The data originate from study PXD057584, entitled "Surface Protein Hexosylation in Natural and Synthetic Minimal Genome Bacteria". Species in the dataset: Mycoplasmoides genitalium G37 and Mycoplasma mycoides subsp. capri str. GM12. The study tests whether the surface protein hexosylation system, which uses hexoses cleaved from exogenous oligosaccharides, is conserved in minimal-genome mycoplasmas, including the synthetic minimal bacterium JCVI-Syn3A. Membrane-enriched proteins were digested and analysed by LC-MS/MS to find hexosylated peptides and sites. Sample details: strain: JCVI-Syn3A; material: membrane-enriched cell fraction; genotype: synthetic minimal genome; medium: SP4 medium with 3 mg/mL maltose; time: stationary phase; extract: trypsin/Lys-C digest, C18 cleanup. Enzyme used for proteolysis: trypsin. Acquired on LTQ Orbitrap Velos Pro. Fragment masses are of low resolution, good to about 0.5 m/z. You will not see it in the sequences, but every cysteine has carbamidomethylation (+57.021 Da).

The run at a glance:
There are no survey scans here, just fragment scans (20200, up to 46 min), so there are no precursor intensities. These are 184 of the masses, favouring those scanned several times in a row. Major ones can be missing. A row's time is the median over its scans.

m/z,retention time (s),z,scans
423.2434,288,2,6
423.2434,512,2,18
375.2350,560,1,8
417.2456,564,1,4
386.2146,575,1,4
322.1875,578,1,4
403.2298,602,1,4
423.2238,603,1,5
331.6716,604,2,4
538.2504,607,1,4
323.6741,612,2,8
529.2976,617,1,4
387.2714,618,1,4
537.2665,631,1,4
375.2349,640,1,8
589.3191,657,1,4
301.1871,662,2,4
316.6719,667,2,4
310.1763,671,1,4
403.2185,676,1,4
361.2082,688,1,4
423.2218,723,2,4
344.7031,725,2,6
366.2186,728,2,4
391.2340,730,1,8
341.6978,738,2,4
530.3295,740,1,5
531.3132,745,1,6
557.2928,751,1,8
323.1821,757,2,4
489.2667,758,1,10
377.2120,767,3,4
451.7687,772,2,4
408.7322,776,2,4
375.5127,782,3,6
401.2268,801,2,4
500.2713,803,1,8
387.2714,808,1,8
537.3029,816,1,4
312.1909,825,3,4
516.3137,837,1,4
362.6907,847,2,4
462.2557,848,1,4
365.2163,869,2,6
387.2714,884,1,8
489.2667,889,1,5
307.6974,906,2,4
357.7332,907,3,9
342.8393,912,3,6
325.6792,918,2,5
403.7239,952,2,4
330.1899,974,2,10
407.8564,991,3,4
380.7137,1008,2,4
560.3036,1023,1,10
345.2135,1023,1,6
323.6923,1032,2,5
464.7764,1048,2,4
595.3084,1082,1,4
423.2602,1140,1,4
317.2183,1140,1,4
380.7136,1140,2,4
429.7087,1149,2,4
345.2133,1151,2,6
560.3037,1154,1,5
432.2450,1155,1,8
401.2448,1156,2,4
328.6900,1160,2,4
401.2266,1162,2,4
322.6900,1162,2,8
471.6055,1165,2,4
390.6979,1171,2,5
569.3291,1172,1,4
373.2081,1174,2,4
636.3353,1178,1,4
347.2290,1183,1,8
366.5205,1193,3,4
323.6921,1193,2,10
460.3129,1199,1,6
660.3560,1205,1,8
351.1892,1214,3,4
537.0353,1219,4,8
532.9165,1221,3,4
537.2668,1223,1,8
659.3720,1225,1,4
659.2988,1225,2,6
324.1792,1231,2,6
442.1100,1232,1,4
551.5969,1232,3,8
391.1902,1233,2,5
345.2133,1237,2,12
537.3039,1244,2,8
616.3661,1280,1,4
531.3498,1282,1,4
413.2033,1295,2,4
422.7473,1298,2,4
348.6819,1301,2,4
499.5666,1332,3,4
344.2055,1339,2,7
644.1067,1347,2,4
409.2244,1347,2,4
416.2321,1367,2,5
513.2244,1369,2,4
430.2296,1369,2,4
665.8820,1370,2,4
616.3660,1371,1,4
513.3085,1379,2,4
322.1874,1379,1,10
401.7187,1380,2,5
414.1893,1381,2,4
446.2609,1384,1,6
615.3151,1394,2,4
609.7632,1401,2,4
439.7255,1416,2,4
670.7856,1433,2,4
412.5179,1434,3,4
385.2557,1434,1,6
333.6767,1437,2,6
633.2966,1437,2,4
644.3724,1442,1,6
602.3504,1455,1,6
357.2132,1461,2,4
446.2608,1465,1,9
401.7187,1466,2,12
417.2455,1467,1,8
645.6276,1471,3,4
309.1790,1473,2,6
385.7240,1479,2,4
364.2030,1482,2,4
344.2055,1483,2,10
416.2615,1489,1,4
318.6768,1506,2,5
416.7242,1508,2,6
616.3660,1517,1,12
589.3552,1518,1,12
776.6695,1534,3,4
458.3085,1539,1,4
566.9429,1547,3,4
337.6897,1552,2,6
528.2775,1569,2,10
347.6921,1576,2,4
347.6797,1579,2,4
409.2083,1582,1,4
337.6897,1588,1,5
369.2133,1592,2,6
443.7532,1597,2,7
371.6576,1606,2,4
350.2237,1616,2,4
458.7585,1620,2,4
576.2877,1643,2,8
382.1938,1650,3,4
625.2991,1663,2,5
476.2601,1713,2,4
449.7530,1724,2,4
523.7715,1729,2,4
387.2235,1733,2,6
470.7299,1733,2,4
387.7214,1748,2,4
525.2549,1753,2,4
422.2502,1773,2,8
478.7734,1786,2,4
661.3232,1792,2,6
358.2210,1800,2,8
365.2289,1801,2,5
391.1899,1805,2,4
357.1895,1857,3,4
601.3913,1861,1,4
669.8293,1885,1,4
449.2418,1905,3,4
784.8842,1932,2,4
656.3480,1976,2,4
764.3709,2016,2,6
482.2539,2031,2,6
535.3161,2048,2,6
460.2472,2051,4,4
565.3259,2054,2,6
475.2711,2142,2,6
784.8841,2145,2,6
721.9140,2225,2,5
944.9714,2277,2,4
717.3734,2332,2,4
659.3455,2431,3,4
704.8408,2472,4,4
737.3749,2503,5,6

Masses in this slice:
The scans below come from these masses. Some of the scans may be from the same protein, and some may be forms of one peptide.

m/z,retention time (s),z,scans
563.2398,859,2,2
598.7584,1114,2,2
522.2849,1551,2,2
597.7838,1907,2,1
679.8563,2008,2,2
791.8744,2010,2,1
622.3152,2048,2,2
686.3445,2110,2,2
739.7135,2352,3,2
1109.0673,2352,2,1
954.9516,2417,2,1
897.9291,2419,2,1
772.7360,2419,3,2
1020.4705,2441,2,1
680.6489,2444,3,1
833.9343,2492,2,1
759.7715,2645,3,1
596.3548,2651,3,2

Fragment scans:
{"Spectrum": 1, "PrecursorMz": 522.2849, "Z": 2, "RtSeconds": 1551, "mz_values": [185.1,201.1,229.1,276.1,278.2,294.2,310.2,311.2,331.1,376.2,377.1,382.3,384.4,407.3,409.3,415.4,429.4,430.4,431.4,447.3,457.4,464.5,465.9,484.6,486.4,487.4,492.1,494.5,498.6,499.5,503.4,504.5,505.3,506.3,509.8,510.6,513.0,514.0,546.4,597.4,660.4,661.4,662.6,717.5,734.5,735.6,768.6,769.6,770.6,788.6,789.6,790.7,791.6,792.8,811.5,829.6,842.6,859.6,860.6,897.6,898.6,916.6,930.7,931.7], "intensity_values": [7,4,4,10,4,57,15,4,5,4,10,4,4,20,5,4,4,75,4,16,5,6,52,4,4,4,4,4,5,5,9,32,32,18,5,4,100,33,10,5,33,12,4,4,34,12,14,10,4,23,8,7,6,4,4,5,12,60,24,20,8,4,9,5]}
Assignments: precursor-H2O++ at 513.0, y7++ at 430.4, y7 at 859.6, y8++ at 465.9, b7 at 734.5, y5 at 660.4, y7 M+1 at 860.6, y6 at 788.6, b8 at 897.6, y3 at 447.3, y2 at 310.2, b7 M+1 at 735.6, y5 M+1 at 661.4, y4 at 546.4, y8 at 930.7, b8 M+1 at 898.6, y6 M+1 at 789.6, b2 at 185.1, y8 M+1 at 931.7, b6 at 597.4, b4 at 384.4, b7-NH3 at 717.5, y3-H2O at 429.4
Best candidate: IAAQNVHYK (very strong, 99%)
Protein: Triosephosphate isomerase (tpiA, Q6MSF2, Mycoplasma mycoides)

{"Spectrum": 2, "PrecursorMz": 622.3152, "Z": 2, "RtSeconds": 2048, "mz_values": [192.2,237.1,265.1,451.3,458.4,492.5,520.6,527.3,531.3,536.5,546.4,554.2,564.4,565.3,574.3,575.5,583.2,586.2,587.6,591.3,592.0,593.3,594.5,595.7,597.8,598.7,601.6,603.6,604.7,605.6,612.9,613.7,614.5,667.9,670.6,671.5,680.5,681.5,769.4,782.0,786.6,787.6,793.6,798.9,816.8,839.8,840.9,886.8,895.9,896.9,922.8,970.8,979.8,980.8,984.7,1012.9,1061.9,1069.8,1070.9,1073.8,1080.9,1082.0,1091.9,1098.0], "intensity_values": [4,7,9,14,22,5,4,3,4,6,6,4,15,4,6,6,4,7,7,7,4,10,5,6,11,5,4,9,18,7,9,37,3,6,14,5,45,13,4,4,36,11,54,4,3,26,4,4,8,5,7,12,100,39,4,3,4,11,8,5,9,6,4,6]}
Assignments: y9 at 979.8, y7 at 793.6, y6 at 680.5, y9 M+1 at 980.8, precursor-H2O++ at 613.7, b5 at 564.4, b4 at 451.3, y6 M+1 at 681.5, y5 at 593.3, y10 at 1080.9, b2 at 265.1, a2 at 237.1, b5-H2O at 546.4, y10 M+1 at 1082.0, y4 at 492.5, y5 M+1 at 594.5, b5 M+1 at 565.3, b9 at 984.7
Best candidate: YTGEISTTMLK (very strong, 99%)
Protein: Triosephosphate isomerase (tpiA, Q6MSF2, Mycoplasma mycoides)

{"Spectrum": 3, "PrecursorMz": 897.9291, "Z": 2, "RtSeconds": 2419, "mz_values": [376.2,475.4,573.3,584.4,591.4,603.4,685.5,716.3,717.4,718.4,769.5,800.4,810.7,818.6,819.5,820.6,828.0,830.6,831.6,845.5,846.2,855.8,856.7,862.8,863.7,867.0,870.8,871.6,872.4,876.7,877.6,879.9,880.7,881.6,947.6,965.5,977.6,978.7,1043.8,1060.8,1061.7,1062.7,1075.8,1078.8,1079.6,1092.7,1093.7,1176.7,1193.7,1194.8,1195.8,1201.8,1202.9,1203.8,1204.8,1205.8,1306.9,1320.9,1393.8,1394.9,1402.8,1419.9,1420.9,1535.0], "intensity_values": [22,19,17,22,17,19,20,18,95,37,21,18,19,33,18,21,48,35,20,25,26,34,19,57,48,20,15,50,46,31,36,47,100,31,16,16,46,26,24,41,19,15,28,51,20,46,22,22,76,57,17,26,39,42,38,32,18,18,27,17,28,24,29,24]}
Assignments: y6 at 717.4, y10 at 1193.7, y10 M+1 at 1194.8, b10 at 1078.8, y8 at 977.6, y9 at 1092.7, y6 M+1 at 718.4, y7 at 830.6, b8 at 818.6, b13-NH3 at 1402.8, y12 at 1393.8, y8 M+1 at 978.7, b13 at 1419.9, b14 at 1535.0, y9 M+1 at 1093.7, y3 at 376.2, y10-NH3 at 1176.7, b6-H2O at 584.4, y7 M+1 at 831.6, b10 M+1 at 1079.6, b7-H2O at 685.5, y5 at 603.4, y4 at 475.4, y11 at 1306.9, b8-H2O at 800.4, b12 at 1320.9, b8 M+1 at 819.5, y12 M+1 at 1394.9, b9 at 965.5, b9-H2O at 947.6
Best candidate: GTNESLTDFLNQVDNK (very strong, 99%)
Protein: Triosephosphate isomerase (tpiA, Q6MSF2, Mycoplasma mycoides)

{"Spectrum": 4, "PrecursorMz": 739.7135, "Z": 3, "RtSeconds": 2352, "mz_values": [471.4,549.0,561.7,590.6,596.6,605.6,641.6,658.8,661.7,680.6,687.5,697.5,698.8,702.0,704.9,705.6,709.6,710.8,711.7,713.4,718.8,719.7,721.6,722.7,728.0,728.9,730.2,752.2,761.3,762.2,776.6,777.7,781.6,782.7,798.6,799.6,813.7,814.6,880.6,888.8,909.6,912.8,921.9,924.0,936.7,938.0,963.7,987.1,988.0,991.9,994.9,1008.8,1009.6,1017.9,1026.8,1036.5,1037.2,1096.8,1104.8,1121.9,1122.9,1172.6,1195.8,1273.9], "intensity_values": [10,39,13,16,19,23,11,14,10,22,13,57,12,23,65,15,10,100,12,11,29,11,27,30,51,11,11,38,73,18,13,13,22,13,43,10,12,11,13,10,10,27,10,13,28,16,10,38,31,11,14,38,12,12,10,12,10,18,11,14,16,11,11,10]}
Assignments: y12++ at 710.8, y13++ at 761.3, b6 at 697.5, b7 at 798.6, y9++ at 549.0, y13-H2O++ at 752.2, b9 at 1008.8, y8 at 936.7, b12++ at 721.6, b16-H2O++ at 912.8, y10++ at 605.6, b7-NH3 at 781.6, y9 at 1096.8, y5 at 590.6, b10 at 1121.9, b10++ at 561.7, b7-NH3 M+1 at 782.7, y7 at 776.6, b9 M+1 at 1009.6, b18++ at 1036.5, b11++ at 641.6, b7 M+1 at 799.6, b16++ at 921.9, y4-H2O at 471.4
Best candidate: LLENNITPIICCGETLQTK (very strong, 99%)
Protein: Triosephosphate isomerase (tpiA, Q6MSF2, Mycoplasma mycoides)

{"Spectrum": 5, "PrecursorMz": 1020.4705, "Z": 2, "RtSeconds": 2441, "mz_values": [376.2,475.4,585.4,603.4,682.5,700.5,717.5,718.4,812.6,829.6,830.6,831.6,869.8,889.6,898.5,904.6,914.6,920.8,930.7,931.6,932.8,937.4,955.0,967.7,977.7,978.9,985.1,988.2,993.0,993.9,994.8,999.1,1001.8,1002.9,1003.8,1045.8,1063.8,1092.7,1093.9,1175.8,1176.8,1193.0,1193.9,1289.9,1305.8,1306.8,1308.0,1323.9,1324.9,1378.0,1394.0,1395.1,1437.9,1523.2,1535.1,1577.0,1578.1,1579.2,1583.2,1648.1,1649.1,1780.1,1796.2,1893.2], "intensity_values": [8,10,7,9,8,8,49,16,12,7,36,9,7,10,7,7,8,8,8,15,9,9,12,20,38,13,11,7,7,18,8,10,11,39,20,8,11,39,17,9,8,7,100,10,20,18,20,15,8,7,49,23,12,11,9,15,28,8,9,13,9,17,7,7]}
Against scan 3, this peptide measures about 245.08 Da heavier. Recurring here: that scan's y4, y5, y6, y7, y8, y9, y10 and y12. Shifted by that mass: scan 3's b8 to 1063.8 (b10 here), b10 to 1323.9 (b12 here), b14 to 1780.1 (b16 here).
Assignments: y10 at 1193.9, y6 at 717.5, y12 at 1394.0, y9 at 1092.7, y8 at 977.7, y7 at 830.6, y12 M+1 at 1395.1, b12-H2O at 1305.8, y9 M+1 at 1093.9, b16 at 1780.1, y6 M+1 at 718.4, b12 at 1323.9, b9-NH3 at 931.6, y8 M+1 at 978.9, b15-NH3 at 1648.1, b13 at 1437.9, y7-H2O at 812.6, b10 at 1063.8, y11-NH3 at 1289.9, y4 at 475.4, b9-NH3 M+1 at 932.8, y7 M+1 at 831.6, y5 at 603.4, y10-H2O at 1175.8, b15-NH3 M+1 at 1649.1, y6-NH3 at 700.5, b9-H2O at 930.7, y3 or a4 at 376.2, b12 M+1 at 1324.9, a9 at 920.8, b10-H2O at 1045.8, b8-H2O at 829.6, y5-H2O at 585.4, y15++ at 869.8
Best candidate: MNGTNESLTDFLNQVDNK (very strong, 99%)
Protein: Triosephosphate isomerase (tpiA, Q6MSF2, Mycoplasma mycoides)

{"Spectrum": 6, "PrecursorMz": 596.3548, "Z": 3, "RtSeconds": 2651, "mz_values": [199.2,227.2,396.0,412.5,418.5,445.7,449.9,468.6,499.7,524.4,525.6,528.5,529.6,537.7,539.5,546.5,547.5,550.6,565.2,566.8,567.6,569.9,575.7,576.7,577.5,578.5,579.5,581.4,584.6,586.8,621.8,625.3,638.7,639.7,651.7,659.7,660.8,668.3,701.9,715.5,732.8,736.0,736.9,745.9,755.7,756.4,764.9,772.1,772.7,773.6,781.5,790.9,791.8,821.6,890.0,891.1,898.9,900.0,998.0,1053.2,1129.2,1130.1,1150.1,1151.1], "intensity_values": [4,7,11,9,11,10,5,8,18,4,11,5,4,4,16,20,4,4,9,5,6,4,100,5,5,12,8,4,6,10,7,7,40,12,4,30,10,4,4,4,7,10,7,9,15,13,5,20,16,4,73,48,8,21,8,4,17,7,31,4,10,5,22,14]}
Assignments: y10++ at 575.7, y7 at 790.9, b7 at 638.7, b10 at 998.0, y6 at 659.7, y10 at 1150.1, y5 at 546.5, b10++ at 499.7, b9 at 898.9, b6 at 539.5, b15-H2O++ at 755.7, y10 M+1 at 1151.1, b7 M+1 at 639.7, y7++ at 396.0, y4 at 418.5, y8++ at 445.7, b11++ at 565.2, y14++ at 745.9, y7 M+1 at 791.8, b5 at 468.6, y11++ at 625.3, b9 M+1 at 900.0, b15++ at 764.9, y5 M+1 at 547.5
Best candidate: IIAGLAVPYVMLQTGLK (very strong, 99%)
Protein: Triosephosphate isomerase (tpiA, Q6MSF2, Mycoplasma mycoides)

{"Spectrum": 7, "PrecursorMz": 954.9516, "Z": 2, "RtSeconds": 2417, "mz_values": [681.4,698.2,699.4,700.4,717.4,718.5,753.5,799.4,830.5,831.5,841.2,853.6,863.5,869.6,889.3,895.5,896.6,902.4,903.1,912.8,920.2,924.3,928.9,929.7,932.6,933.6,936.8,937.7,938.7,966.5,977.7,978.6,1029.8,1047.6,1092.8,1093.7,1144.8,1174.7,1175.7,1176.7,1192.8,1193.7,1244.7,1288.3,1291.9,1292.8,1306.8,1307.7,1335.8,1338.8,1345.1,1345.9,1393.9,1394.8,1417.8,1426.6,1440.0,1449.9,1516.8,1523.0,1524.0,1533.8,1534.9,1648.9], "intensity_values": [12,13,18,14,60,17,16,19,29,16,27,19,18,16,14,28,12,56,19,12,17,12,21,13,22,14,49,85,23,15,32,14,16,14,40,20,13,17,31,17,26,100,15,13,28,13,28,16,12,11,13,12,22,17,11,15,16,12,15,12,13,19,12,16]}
Relative to scan 3, this peptide measures about 114.05 Da heavier. Recurring here: scan 3's y6, y7, y8, y9, y10, y11 and y12. Shifted by that mass: scan 3's b8 to 932.6 (b9 here), b10 to 1192.8 (b11 here), b13 to 1533.8 (b14 here), b14 to 1648.9 (b15 here).
Assignments: y10 at 1193.7, y6 at 717.4, y9 at 1092.8, y8 at 977.7, b11-NH3 or y10-H2O at 1175.7, y7 at 830.5, y11 at 1306.8, b11 at 1192.8, b9 at 932.6, y12 at 1393.9, y9 M+1 at 1093.7, b14 at 1533.8, b8-H2O at 799.4, b7-NH3 at 699.4, b11-H2O at 1174.7, y12 M+1 at 1394.8, y6 M+1 at 718.5, y7 M+1 at 831.5, b15 at 1648.9, y15++ at 869.6, y11 M+1 at 1307.7, b14-NH3 at 1516.8, b9 M+1 at 933.6, y8 M+1 at 978.6, y13 M+1 at 1524.0, b14 M+1 at 1534.9, y13 at 1523.0, b13-NH3 at 1417.8
Best candidate: NGTNESLTDFLNQVDNK (very strong, 99%)
Protein: Triosephosphate isomerase (tpiA, Q6MSF2, Mycoplasma mycoides)

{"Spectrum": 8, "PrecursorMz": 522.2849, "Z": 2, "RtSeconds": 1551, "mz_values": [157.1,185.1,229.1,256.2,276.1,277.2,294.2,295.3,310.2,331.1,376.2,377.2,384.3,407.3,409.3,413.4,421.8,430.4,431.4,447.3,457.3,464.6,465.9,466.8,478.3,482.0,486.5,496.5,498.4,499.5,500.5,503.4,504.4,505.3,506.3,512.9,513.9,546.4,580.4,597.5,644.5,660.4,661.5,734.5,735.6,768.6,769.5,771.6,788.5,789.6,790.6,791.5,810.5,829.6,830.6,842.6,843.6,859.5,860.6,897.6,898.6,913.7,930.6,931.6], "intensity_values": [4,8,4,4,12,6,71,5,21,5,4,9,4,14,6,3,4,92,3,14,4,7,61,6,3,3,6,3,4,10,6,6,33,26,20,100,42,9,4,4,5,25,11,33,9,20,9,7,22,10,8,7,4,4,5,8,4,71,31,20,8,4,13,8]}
Same precursor as scan 1 and at about the same time. Shared peaks include that scan's y3, y4, y5, y6, y7, y7++, y8 and y8++.
Assignments: precursor-H2O++ at 512.9, y7++ at 430.4, y7 at 859.5, y8++ at 465.9, b7 at 734.5, y7 M+1 at 860.6, y5 at 660.4, y6 at 788.5, y2 at 310.2, b8 at 897.6, y3 at 447.3, y8 at 930.6, y5 M+1 at 661.5, y6 M+1 at 789.6, y4 at 546.4, b7 M+1 at 735.6, y8 M+1 at 931.6, b2 at 185.1, b8 M+1 at 898.6, b6-NH3 at 580.4, b5 at 498.4, b6 at 597.5, b4 at 384.3, b3 at 256.2
Best candidate: IAAQNVHYK (very strong, 99%)
Protein: Triosephosphate isomerase (tpiA, Q6MSF2, Mycoplasma mycoides)

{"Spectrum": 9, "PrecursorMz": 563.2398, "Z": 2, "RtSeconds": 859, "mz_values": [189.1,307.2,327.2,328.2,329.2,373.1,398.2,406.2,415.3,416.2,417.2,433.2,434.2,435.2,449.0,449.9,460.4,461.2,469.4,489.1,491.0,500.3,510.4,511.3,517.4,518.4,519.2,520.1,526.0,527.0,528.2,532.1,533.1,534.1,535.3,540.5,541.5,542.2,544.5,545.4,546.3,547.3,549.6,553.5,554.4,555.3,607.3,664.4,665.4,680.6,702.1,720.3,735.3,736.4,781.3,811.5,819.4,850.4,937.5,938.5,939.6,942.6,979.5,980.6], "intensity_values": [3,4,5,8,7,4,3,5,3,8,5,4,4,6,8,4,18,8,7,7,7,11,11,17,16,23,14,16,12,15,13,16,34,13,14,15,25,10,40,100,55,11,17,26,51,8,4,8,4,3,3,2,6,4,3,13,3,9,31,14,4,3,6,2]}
Assignments: precursor-H2O++ at 554.4, y8 at 937.5, y8-H2O++ at 460.4, y8 M+1 at 938.5, y4 at 535.3, y7 at 850.4, y5 at 664.4, y8++ at 469.4, b9 at 979.5, y6 at 735.3, y3 at 406.2, y5 M+1 at 665.4, y2 at 307.2, b4-H2O at 373.1, b2 at 189.1, b8 at 819.4, b7-H2O at 702.1, b9 M+1 at 980.6, b7 at 720.3
Best candidate: TSSDAEEVCK (very strong, 99%)
Protein: Triosephosphate isomerase (tpiA, Q6MSF2, Mycoplasma mycoides)

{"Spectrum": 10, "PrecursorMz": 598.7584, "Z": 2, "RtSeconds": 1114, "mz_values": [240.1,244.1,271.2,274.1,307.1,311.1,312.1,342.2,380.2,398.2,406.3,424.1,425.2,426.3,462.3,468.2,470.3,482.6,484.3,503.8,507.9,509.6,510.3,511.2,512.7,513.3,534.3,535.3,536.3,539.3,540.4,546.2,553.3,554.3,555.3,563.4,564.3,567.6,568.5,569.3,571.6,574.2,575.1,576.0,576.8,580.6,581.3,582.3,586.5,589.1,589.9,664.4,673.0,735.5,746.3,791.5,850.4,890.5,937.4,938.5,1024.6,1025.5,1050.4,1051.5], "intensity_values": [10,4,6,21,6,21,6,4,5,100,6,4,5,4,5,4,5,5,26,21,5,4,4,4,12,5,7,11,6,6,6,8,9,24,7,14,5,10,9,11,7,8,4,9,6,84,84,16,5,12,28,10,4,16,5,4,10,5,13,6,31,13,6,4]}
Against scan 9, this peptide measures about 71.04 Da heavier. The peaks in common include that scan's y2, y3, y4, y5, y6, y7 and y8. Moved by the same mass: scan 9's b7 to 791.5 (b8 here), b8 to 890.5 (b9 here), b9 to 1050.4 (b10 here).
Assignments: y9 at 1024.6, precursor-H2O++ at 589.9, y9-H2O++ at 503.8, y6 at 735.5, y10++ at 563.4, y8 at 937.4, y9 M+1 at 1025.5, y4 at 535.3, y7 at 850.4, y5 at 664.4, y3 at 406.3, y2 at 307.1, b10 at 1050.4, y8 M+1 at 938.5, b5 at 462.3, b9 at 890.5, b8 at 791.5, b10 M+1 at 1051.5
Best candidate: ATSSDAEEVCK (very strong, 99%)
Protein: Triosephosphate isomerase (tpiA, Q6MSF2, Mycoplasma mycoides)

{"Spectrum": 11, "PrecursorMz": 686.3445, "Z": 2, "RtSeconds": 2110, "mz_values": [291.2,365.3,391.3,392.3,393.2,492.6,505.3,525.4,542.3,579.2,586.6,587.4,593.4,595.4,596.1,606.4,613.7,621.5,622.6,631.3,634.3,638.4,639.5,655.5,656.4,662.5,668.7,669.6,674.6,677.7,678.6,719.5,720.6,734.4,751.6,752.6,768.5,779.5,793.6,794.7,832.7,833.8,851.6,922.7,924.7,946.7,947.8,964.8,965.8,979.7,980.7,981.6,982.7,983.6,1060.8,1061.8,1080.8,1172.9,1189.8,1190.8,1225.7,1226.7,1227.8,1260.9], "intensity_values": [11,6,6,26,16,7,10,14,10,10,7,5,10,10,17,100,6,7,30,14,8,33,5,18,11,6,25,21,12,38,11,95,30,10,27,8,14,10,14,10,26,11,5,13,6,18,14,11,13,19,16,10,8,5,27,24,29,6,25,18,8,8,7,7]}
Against scan 2, this peptide measures about 128.06 Da heavier. The peaks in common include that scan's y4, y5, y7, y9 and y10. Moved by the same mass: that scan's b4 to 579.2 (b6 here).
Assignments: precursor-H2O++ at 677.7, y11++ at 622.6, y10 at 1080.8, y9 at 979.7, y7 at 793.6, y8 at 922.7, b7-H2O at 674.6, b6 at 579.2, y5 at 593.4, b8 at 779.5, y4 at 492.6, y6-H2O at 662.5, a4 at 365.3, y3 at 391.3
Best candidate: GAYTGEISTTMLK (very strong, 99%)
Protein: Triosephosphate isomerase (tpiA, Q6MSF2, Mycoplasma mycoides)

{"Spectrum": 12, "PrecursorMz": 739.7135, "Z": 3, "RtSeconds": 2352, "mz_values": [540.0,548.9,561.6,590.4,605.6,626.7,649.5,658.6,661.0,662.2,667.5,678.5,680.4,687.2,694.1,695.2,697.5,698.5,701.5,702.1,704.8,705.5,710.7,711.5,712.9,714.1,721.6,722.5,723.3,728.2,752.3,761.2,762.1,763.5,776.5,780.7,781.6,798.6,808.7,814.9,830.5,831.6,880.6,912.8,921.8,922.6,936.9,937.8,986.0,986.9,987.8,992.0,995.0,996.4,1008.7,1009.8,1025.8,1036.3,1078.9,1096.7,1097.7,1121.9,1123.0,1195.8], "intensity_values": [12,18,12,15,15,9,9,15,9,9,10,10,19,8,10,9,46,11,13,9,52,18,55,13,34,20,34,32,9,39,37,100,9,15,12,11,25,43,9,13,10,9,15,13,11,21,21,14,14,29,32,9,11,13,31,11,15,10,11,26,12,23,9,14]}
The same precursor as scan 4 and at about the same time. The peaks in common include that scan's b18++, y5, y7, y9, y9++, y10++, y12++ and y13++.
Assignments: y13++ at 761.2, y12++ at 710.7, b6 at 697.5, b7 at 798.6, b12++ at 721.6, b9 at 1008.7, y9 at 1096.7, b7-NH3 at 781.6, b10 at 1121.9, y9++ at 548.9, y5 at 590.4, y10++ at 605.6, b10++ at 561.6, y7 at 776.5, y9 M+1 at 1097.7, b16++ at 921.8, b6 M+1 at 698.5, b9 M+1 at 1009.8, b18++ at 1036.3, b10 M+1 at 1123.0
Best candidate: LLENNITPIICCGETLQTK (very strong, 99%)
Protein: Triosephosphate isomerase (tpiA, Q6MSF2, Mycoplasma mycoides)

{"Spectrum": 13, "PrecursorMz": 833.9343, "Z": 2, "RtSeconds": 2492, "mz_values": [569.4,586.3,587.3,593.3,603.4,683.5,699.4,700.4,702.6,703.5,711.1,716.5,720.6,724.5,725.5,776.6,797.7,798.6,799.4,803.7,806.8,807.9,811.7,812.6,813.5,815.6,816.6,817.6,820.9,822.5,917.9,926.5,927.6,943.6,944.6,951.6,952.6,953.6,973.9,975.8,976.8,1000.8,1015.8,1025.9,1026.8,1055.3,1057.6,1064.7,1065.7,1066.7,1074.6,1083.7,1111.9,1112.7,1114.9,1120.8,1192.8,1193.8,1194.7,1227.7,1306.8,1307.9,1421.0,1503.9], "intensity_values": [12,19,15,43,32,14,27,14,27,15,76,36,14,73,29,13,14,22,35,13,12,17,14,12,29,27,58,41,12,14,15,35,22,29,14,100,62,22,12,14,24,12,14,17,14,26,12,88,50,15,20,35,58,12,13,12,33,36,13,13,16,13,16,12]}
Assignments: y8 at 951.6, y9 at 1064.7, y12++ at 711.1, y6 at 724.5, y8 M+1 at 952.6, y9 M+1 at 1065.7, y5 at 593.3, b6 at 716.5, b8-NH3 at 926.5, y10 at 1192.8, b5 at 603.4, b8 at 943.6, y6 M+1 at 725.5, b7-NH3 at 813.5, b6-NH3 at 699.4, b8-NH3 M+1 at 927.6, b9 at 1074.6, b5-NH3 at 586.3, y11 at 1306.8, b8 M+1 at 944.6, b6-NH3 M+1 at 700.4, y11 M+1 at 1307.9, b9-NH3 at 1057.6
Best candidate: FVNNQINIMFEGIK (very strong, 99%)
Protein: Triosephosphate isomerase (tpiA, Q6MSF2, Mycoplasma mycoides)

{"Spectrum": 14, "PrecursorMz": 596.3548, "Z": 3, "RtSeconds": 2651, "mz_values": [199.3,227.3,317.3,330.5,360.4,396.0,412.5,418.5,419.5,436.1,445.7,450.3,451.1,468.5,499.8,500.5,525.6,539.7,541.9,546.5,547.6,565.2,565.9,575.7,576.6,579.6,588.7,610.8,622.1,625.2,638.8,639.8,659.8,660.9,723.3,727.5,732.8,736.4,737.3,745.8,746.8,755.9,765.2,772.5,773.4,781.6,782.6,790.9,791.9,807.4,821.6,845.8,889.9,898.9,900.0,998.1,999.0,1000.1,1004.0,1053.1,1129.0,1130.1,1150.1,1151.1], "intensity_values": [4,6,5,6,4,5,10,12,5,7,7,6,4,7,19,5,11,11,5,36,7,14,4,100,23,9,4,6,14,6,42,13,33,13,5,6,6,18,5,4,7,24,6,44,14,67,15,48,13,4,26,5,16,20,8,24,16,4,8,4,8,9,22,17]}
The same precursor as scan 6 and at about the same time. Recurring here: scan 6's y5, y6, y7, y8++, y10, y10++, y11++ and y14++.
Assignments: y10++ at 575.7, y7 at 790.9, b7 at 638.8, y5 at 546.5, y6 at 659.8, b15-H2O++ at 755.9, b10 at 998.1, y10 at 1150.1, b9 at 898.9, b10++ at 499.8, b14++ at 736.4, y10 M+1 at 1151.1, b10 M+1 at 999.0, y8 at 889.9, b11++ at 565.2, y7 M+1 at 791.9, b7 M+1 at 639.8, y4 at 418.5, b6 at 539.7, b11 at 1129.0, b9 M+1 at 900.0, b5 at 468.5, y5 M+1 at 547.6, y8++ at 445.7, y11++ at 625.2, y9 at 1053.1, y14++ at 745.8
Best candidate: IIAGLAVPYVMLQTGLK (very strong, 99%)
Protein: Triosephosphate isomerase (tpiA, Q6MSF2, Mycoplasma mycoides)

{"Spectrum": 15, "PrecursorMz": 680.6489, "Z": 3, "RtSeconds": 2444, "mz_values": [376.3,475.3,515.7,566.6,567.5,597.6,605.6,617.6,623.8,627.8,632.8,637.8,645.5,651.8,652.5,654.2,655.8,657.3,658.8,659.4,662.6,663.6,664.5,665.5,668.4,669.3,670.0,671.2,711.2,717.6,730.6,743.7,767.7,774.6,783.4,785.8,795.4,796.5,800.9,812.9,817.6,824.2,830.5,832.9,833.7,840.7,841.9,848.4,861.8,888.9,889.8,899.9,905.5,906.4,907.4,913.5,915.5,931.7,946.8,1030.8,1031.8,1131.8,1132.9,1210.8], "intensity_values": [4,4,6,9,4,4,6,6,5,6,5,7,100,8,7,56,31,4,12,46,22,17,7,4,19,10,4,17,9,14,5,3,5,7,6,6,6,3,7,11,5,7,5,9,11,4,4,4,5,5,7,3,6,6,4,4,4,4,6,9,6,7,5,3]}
The same neutral mass as scan 5, at another charge and at about the same time. The peaks in common include that scan's y4, y6 and y7.
Assignments: y11++ at 654.2, b12++ at 662.6, y6 at 717.6, b15++ at 832.9, b14++ at 783.4, y7 at 830.5, y4 at 475.3, y3 at 376.3
Best candidate: MNGTNESLTDFLNQVDNK (strong, 90%)
Protein: Triosephosphate isomerase (tpiA, Q6MSF2, Mycoplasma mycoides)

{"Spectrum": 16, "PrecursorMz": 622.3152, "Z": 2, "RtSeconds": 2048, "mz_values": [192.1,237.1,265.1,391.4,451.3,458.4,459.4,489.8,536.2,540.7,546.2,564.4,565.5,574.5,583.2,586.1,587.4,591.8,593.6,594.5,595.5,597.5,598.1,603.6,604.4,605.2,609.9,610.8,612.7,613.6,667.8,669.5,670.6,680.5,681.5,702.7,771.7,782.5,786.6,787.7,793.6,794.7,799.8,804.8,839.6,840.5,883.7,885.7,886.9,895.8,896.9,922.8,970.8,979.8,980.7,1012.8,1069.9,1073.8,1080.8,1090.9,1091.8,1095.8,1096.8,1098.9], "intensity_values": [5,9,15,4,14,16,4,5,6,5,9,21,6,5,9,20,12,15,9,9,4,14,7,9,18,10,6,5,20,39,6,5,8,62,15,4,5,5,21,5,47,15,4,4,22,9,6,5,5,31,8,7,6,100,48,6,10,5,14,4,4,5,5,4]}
The same precursor as scan 2 and at about the same time. Shared peaks include that scan's b2, b4, b5, y5, y6, y7, y9 and y10.
Assignments: y9 at 979.8, y6 at 680.5, y9 M+1 at 980.7, y7 at 793.6, precursor-H2O++ at 613.6, b5 at 564.4, y6 M+1 at 681.5, y7 M+1 at 794.7, b2 at 265.1, y10 at 1080.8, b4 at 451.3, a2 at 237.1, y5 at 593.6, y8 at 922.8, b5 M+1 at 565.5, y3 at 391.4
Best candidate: YTGEISTTMLK (very strong, 99%)
Protein: Triosephosphate isomerase (tpiA, Q6MSF2, Mycoplasma mycoides)

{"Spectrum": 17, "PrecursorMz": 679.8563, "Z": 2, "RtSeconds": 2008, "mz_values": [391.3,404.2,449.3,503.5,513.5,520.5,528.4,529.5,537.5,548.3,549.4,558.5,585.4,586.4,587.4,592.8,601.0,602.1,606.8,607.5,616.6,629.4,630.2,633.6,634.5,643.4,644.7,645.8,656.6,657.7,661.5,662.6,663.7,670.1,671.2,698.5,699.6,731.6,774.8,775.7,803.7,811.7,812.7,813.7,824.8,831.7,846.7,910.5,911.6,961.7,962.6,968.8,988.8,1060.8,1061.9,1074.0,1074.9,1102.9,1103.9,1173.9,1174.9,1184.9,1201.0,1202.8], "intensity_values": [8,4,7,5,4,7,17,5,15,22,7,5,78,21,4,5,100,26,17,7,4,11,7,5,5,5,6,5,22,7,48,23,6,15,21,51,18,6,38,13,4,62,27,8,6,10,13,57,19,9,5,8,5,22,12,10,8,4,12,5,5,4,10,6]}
Assignments: y5 at 585.4, y7 at 811.7, y8 at 910.5, y6 at 698.5, b6 at 661.5, b7 at 774.8, y7 M+1 at 812.7, b6 M+1 at 662.6, b5 at 548.3, y5 M+1 at 586.4, precursor-H2O++ at 671.2, y8 M+1 at 911.6, y6 M+1 at 699.6, y4 at 528.4, y9++ at 537.5, b7 M+1 at 775.7, b8 at 831.7, y3 at 391.3, b9 at 968.8, a5 at 520.5, b5 M+1 at 549.4, b4 at 449.3, y10 at 1202.8, a6 at 633.6, b6-H2O at 643.4, y4 M+1 at 529.5, a8 at 803.7
Best candidate: GVEYVIIGHSER (very strong, 99%)
Protein: Triosephosphate isomerase (tpiA, Q6MSF2, Mycoplasma mycoides)

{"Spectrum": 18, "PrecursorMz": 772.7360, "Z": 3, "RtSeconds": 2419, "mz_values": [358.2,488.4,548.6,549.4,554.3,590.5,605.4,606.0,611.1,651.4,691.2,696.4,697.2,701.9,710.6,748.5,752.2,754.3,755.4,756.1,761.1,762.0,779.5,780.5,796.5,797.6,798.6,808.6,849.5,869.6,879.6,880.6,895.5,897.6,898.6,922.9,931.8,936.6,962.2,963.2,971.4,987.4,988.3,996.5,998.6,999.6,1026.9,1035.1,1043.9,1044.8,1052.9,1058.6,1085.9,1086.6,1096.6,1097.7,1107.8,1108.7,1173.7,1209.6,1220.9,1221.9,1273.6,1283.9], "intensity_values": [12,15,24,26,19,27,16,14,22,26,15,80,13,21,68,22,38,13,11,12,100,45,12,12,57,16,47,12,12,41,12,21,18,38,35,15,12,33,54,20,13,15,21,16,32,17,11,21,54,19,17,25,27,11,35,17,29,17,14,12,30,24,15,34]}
Against scan 4, the neutral mass is about 99.07 Da heavier. Shared peaks include scan 4's y5, y8, y9, y10++, y12++ and y13++. Moved by the same mass, divided by the ion's charge: scan 4's b6 to 796.5 (b7 here), b7 to 897.6 (b8 here), b9 to 1107.8 (b10 here), b10 to 1220.9 (b11 here), b10++ to 611.1 (b11++ here).
Assignments: y13++ at 761.1, y12++ at 710.6, b7 at 796.5, b17-H2O++ at 962.2, b8 at 897.6, y9 at 1096.6, y8 at 936.6, b11 at 1220.9, b10 at 1107.8, y5 at 590.5, b19++ at 1085.9, b11 M+1 at 1221.9, b11++ at 611.1, b8-NH3 at 880.6, b18++ at 1035.1, b10++ at 554.3, y9 M+1 at 1097.7, b10 M+1 at 1108.7, y18++ at 1052.9, y10++ at 605.4, b7 M+1 at 797.6, b12++ at 691.2, b17++ at 971.4, b7-NH3 at 779.5, y10 at 1209.6, b8-H2O at 879.6, y16++ at 931.8
Best candidate: VLLENNITPIICCGETLQTK (very strong, 99%)
Protein: Triosephosphate isomerase (tpiA, Q6MSF2, Mycoplasma mycoides)

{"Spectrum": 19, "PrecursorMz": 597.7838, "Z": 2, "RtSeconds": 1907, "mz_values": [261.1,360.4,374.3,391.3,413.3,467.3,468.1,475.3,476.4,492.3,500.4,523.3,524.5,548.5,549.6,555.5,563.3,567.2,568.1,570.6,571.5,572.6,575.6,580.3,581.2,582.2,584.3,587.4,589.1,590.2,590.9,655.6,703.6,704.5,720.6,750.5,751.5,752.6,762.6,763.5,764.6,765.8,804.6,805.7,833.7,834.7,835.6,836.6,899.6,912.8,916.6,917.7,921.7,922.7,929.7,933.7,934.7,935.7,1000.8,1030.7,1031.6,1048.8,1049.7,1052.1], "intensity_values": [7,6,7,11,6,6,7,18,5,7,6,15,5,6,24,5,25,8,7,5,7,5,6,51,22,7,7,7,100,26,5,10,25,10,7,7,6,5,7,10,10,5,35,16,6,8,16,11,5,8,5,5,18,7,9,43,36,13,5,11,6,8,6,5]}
Assignments: precursor-H2O++ at 589.1, y8 at 933.7, y7 at 804.6, y6 at 703.6, y4 or b4-NH3 at 475.3, b7 at 835.6, y7 M+1 at 805.7, b3 at 391.3, b7 M+1 at 836.6, b9-H2O or y9-NH3 at 1030.7, y6 M+1 at 704.5, b9 at 1048.8, b3-NH3 at 374.3, y5-NH3 at 571.5, y2 at 261.1, b4 at 492.3, b6 at 720.6, y3 at 360.4, b9 M+1 at 1049.7, y5-H2O at 570.6, b8-NH3 at 917.7
Best candidate: FNETDLDVNK (very strong, 99%)
Protein: Triosephosphate isomerase (tpiA, Q6MSF2, Mycoplasma mycoides)

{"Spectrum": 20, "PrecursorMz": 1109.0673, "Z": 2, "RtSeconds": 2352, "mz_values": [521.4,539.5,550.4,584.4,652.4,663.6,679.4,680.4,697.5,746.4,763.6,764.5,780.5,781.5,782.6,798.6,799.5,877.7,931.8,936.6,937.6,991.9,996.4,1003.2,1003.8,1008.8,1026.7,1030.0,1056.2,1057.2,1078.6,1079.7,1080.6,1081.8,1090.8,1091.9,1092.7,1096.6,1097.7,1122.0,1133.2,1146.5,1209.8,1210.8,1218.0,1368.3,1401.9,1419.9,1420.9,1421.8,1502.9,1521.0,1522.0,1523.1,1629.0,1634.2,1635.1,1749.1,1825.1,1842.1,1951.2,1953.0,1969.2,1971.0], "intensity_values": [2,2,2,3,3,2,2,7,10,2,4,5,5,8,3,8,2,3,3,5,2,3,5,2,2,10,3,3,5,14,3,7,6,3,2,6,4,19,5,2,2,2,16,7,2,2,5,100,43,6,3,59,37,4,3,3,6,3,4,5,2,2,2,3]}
The same neutral mass as scan 4, in a different charge state and at about the same time. The peaks in common include that scan's b6, b7, b9, y8 and y9.
Assignments: y12 at 1419.9, y13 at 1521.0, y12 M+1 at 1420.9, y13 M+1 at 1522.0, y9 at 1096.6, y10 at 1209.8, b9 at 1008.8, b6 at 697.5, b7 at 798.6, b7-NH3 at 781.5, y10 M+1 at 1210.8, b6-NH3 at 680.4, b16 at 1842.1, y8 at 936.6, b7-H2O at 780.5, y12-H2O at 1401.9, y9 M+1 at 1097.7, y17++ at 996.4, b16-NH3 at 1825.1, b7-NH3 M+1 at 782.6, y9-H2O at 1078.6, b5 at 584.4, b8-H2O at 877.7, y13-H2O at 1502.9, y16++ at 931.8, b7 M+1 at 799.5, b17-NH3 at 1953.0, y8 M+1 at 937.6
Best candidate: LLENNITPIICCGETLQTK (very strong, 99%)
Protein: Triosephosphate isomerase (tpiA, Q6MSF2, Mycoplasma mycoides)

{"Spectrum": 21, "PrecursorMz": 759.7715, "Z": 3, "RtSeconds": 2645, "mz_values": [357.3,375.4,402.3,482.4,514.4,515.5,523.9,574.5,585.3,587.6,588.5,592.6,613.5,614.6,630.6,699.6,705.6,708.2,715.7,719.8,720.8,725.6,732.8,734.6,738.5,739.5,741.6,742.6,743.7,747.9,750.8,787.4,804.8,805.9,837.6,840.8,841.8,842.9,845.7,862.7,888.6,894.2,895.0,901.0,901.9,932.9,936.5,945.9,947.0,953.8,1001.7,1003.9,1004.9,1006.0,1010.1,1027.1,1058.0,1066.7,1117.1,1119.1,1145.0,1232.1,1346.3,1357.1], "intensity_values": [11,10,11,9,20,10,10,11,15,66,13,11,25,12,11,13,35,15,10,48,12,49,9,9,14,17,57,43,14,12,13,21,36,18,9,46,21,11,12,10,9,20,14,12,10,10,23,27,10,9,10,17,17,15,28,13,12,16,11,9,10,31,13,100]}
Assignments: b6 at 725.6, y12++ at 719.8, b7 at 840.8, y7 at 804.8, y6 at 705.6, b10 at 1232.1, b16++ at 936.5, b13++ at 787.4, b7 M+1 at 841.8, y7 M+1 at 805.9, b8 at 1003.9, y5 at 592.6, b9 at 1117.1, y8 at 932.9
Best candidate: IRQTIIDYLDNKVLNAFIK (moderate, 75%); alternatively something unlisted (very weak, 25%)
Protein: Ribonuclease M5 (rnmV, Q6MUM5, Mycoplasma mycoides), if the peptide is right

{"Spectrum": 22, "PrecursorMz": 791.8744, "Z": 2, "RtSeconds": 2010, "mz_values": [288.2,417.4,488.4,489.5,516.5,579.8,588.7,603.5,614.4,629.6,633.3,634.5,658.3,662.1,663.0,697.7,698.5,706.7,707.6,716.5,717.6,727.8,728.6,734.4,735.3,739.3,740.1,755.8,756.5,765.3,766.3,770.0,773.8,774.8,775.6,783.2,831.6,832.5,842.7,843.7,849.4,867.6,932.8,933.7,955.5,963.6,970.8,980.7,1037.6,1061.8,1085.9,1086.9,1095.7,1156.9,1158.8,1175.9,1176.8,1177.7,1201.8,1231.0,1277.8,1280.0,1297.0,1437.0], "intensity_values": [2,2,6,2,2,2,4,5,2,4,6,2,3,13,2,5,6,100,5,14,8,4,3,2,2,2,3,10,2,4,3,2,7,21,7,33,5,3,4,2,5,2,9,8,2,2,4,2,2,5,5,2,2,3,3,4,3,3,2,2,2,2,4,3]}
Assignments: precursor-H2O++ at 783.2, y6 at 716.5, y11++ at 662.1, y8 at 932.8, y6 M+1 at 717.6, y6-H2O at 698.5, y4 at 488.4, b5-H2O at 633.3, y5 at 603.5, y9 at 1061.8, y7 at 831.6, b7-H2O at 849.4, y7 M+1 at 832.5, b9 at 1095.7, b6-H2O at 734.4, b5-H2O M+1 at 634.5, y4 M+1 at 489.5
Best candidate: EMFNETDLDVNKK (very strong, 99%)
Protein: Triosephosphate isomerase (tpiA, Q6MSF2, Mycoplasma mycoides)

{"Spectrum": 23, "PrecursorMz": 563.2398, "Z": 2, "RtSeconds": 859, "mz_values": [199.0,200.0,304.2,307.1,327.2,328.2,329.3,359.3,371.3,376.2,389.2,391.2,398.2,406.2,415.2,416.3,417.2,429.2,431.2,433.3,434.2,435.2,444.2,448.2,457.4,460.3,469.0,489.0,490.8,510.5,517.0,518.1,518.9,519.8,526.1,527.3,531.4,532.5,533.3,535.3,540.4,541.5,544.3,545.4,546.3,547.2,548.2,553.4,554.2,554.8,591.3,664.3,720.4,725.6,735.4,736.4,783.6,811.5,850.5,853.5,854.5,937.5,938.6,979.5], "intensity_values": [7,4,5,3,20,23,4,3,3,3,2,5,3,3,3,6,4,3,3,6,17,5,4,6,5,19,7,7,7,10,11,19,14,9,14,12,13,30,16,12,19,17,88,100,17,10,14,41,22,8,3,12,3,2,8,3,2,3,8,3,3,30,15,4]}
Same precursor as scan 9 and at about the same time. Shared peaks include scan 9's b9, y2, y3, y4, y5, y6, y7 and y8.
Assignments: y8 at 937.5, a5 at 434.2, y8 M+1 at 938.6, y4 at 535.3, y5 at 664.3, y7 at 850.5, y6 at 735.4, b4 at 391.2, b5-H2O at 444.2, b9 at 979.5, y3 at 406.2, b6 at 591.3, y6 M+1 at 736.4, b7 at 720.4, y2 at 307.1, y3-NH3 at 389.2
Best candidate: TSSDAEEVCK (very strong, 99%)
Protein: Triosephosphate isomerase (tpiA, Q6MSF2, Mycoplasma mycoides)

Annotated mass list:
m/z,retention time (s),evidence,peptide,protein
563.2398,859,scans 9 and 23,TSSDAEEVCK,tpiA
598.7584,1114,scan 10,ATSSDAEEVCK,tpiA
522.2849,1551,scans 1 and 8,IAAQNVHYK,tpiA
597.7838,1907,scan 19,FNETDLDVNK,tpiA
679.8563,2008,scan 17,GVEYVIIGHSER,tpiA
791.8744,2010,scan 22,EMFNETDLDVNKK,tpiA
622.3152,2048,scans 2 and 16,YTGEISTTMLK,tpiA
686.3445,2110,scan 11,GAYTGEISTTMLK,tpiA
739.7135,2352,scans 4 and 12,LLENNITPIICCGETLQTK,tpiA
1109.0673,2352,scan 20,LLENNITPIICCGETLQTK,tpiA
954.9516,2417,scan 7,NGTNESLTDFLNQVDNK,tpiA
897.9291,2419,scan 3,GTNESLTDFLNQVDNK,tpiA
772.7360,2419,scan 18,VLLENNITPIICCGETLQTK,tpiA
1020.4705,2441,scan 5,MNGTNESLTDFLNQVDNK,tpiA
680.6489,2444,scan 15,MNGTNESLTDFLNQVDNK,tpiA
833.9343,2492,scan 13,FVNNQINIMFEGIK,tpiA
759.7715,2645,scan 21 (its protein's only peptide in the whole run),IRQTIIDYLDNKVLNAFIK (uncertain),"rnmV, if the peptide is right (rests on one peptide)"
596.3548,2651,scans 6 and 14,IIAGLAVPYVMLQTGLK,tpiA

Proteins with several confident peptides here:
- Scans 1, 2, 3, 4, 5, 6, 7, 8, 9, 10, 11, 12, 13, 14, 15, 16, 17, 18, 19, 20, 22 and 23: 15 peptides of Triosephosphate isomerase (tpiA, Q6MSF2, Mycoplasma mycoides). These scans cover residues 12-29, 35-51, 58-66, 69-81, 84-95, 97-109, 112-131, 139-152 and 175-185 of its 248 residues.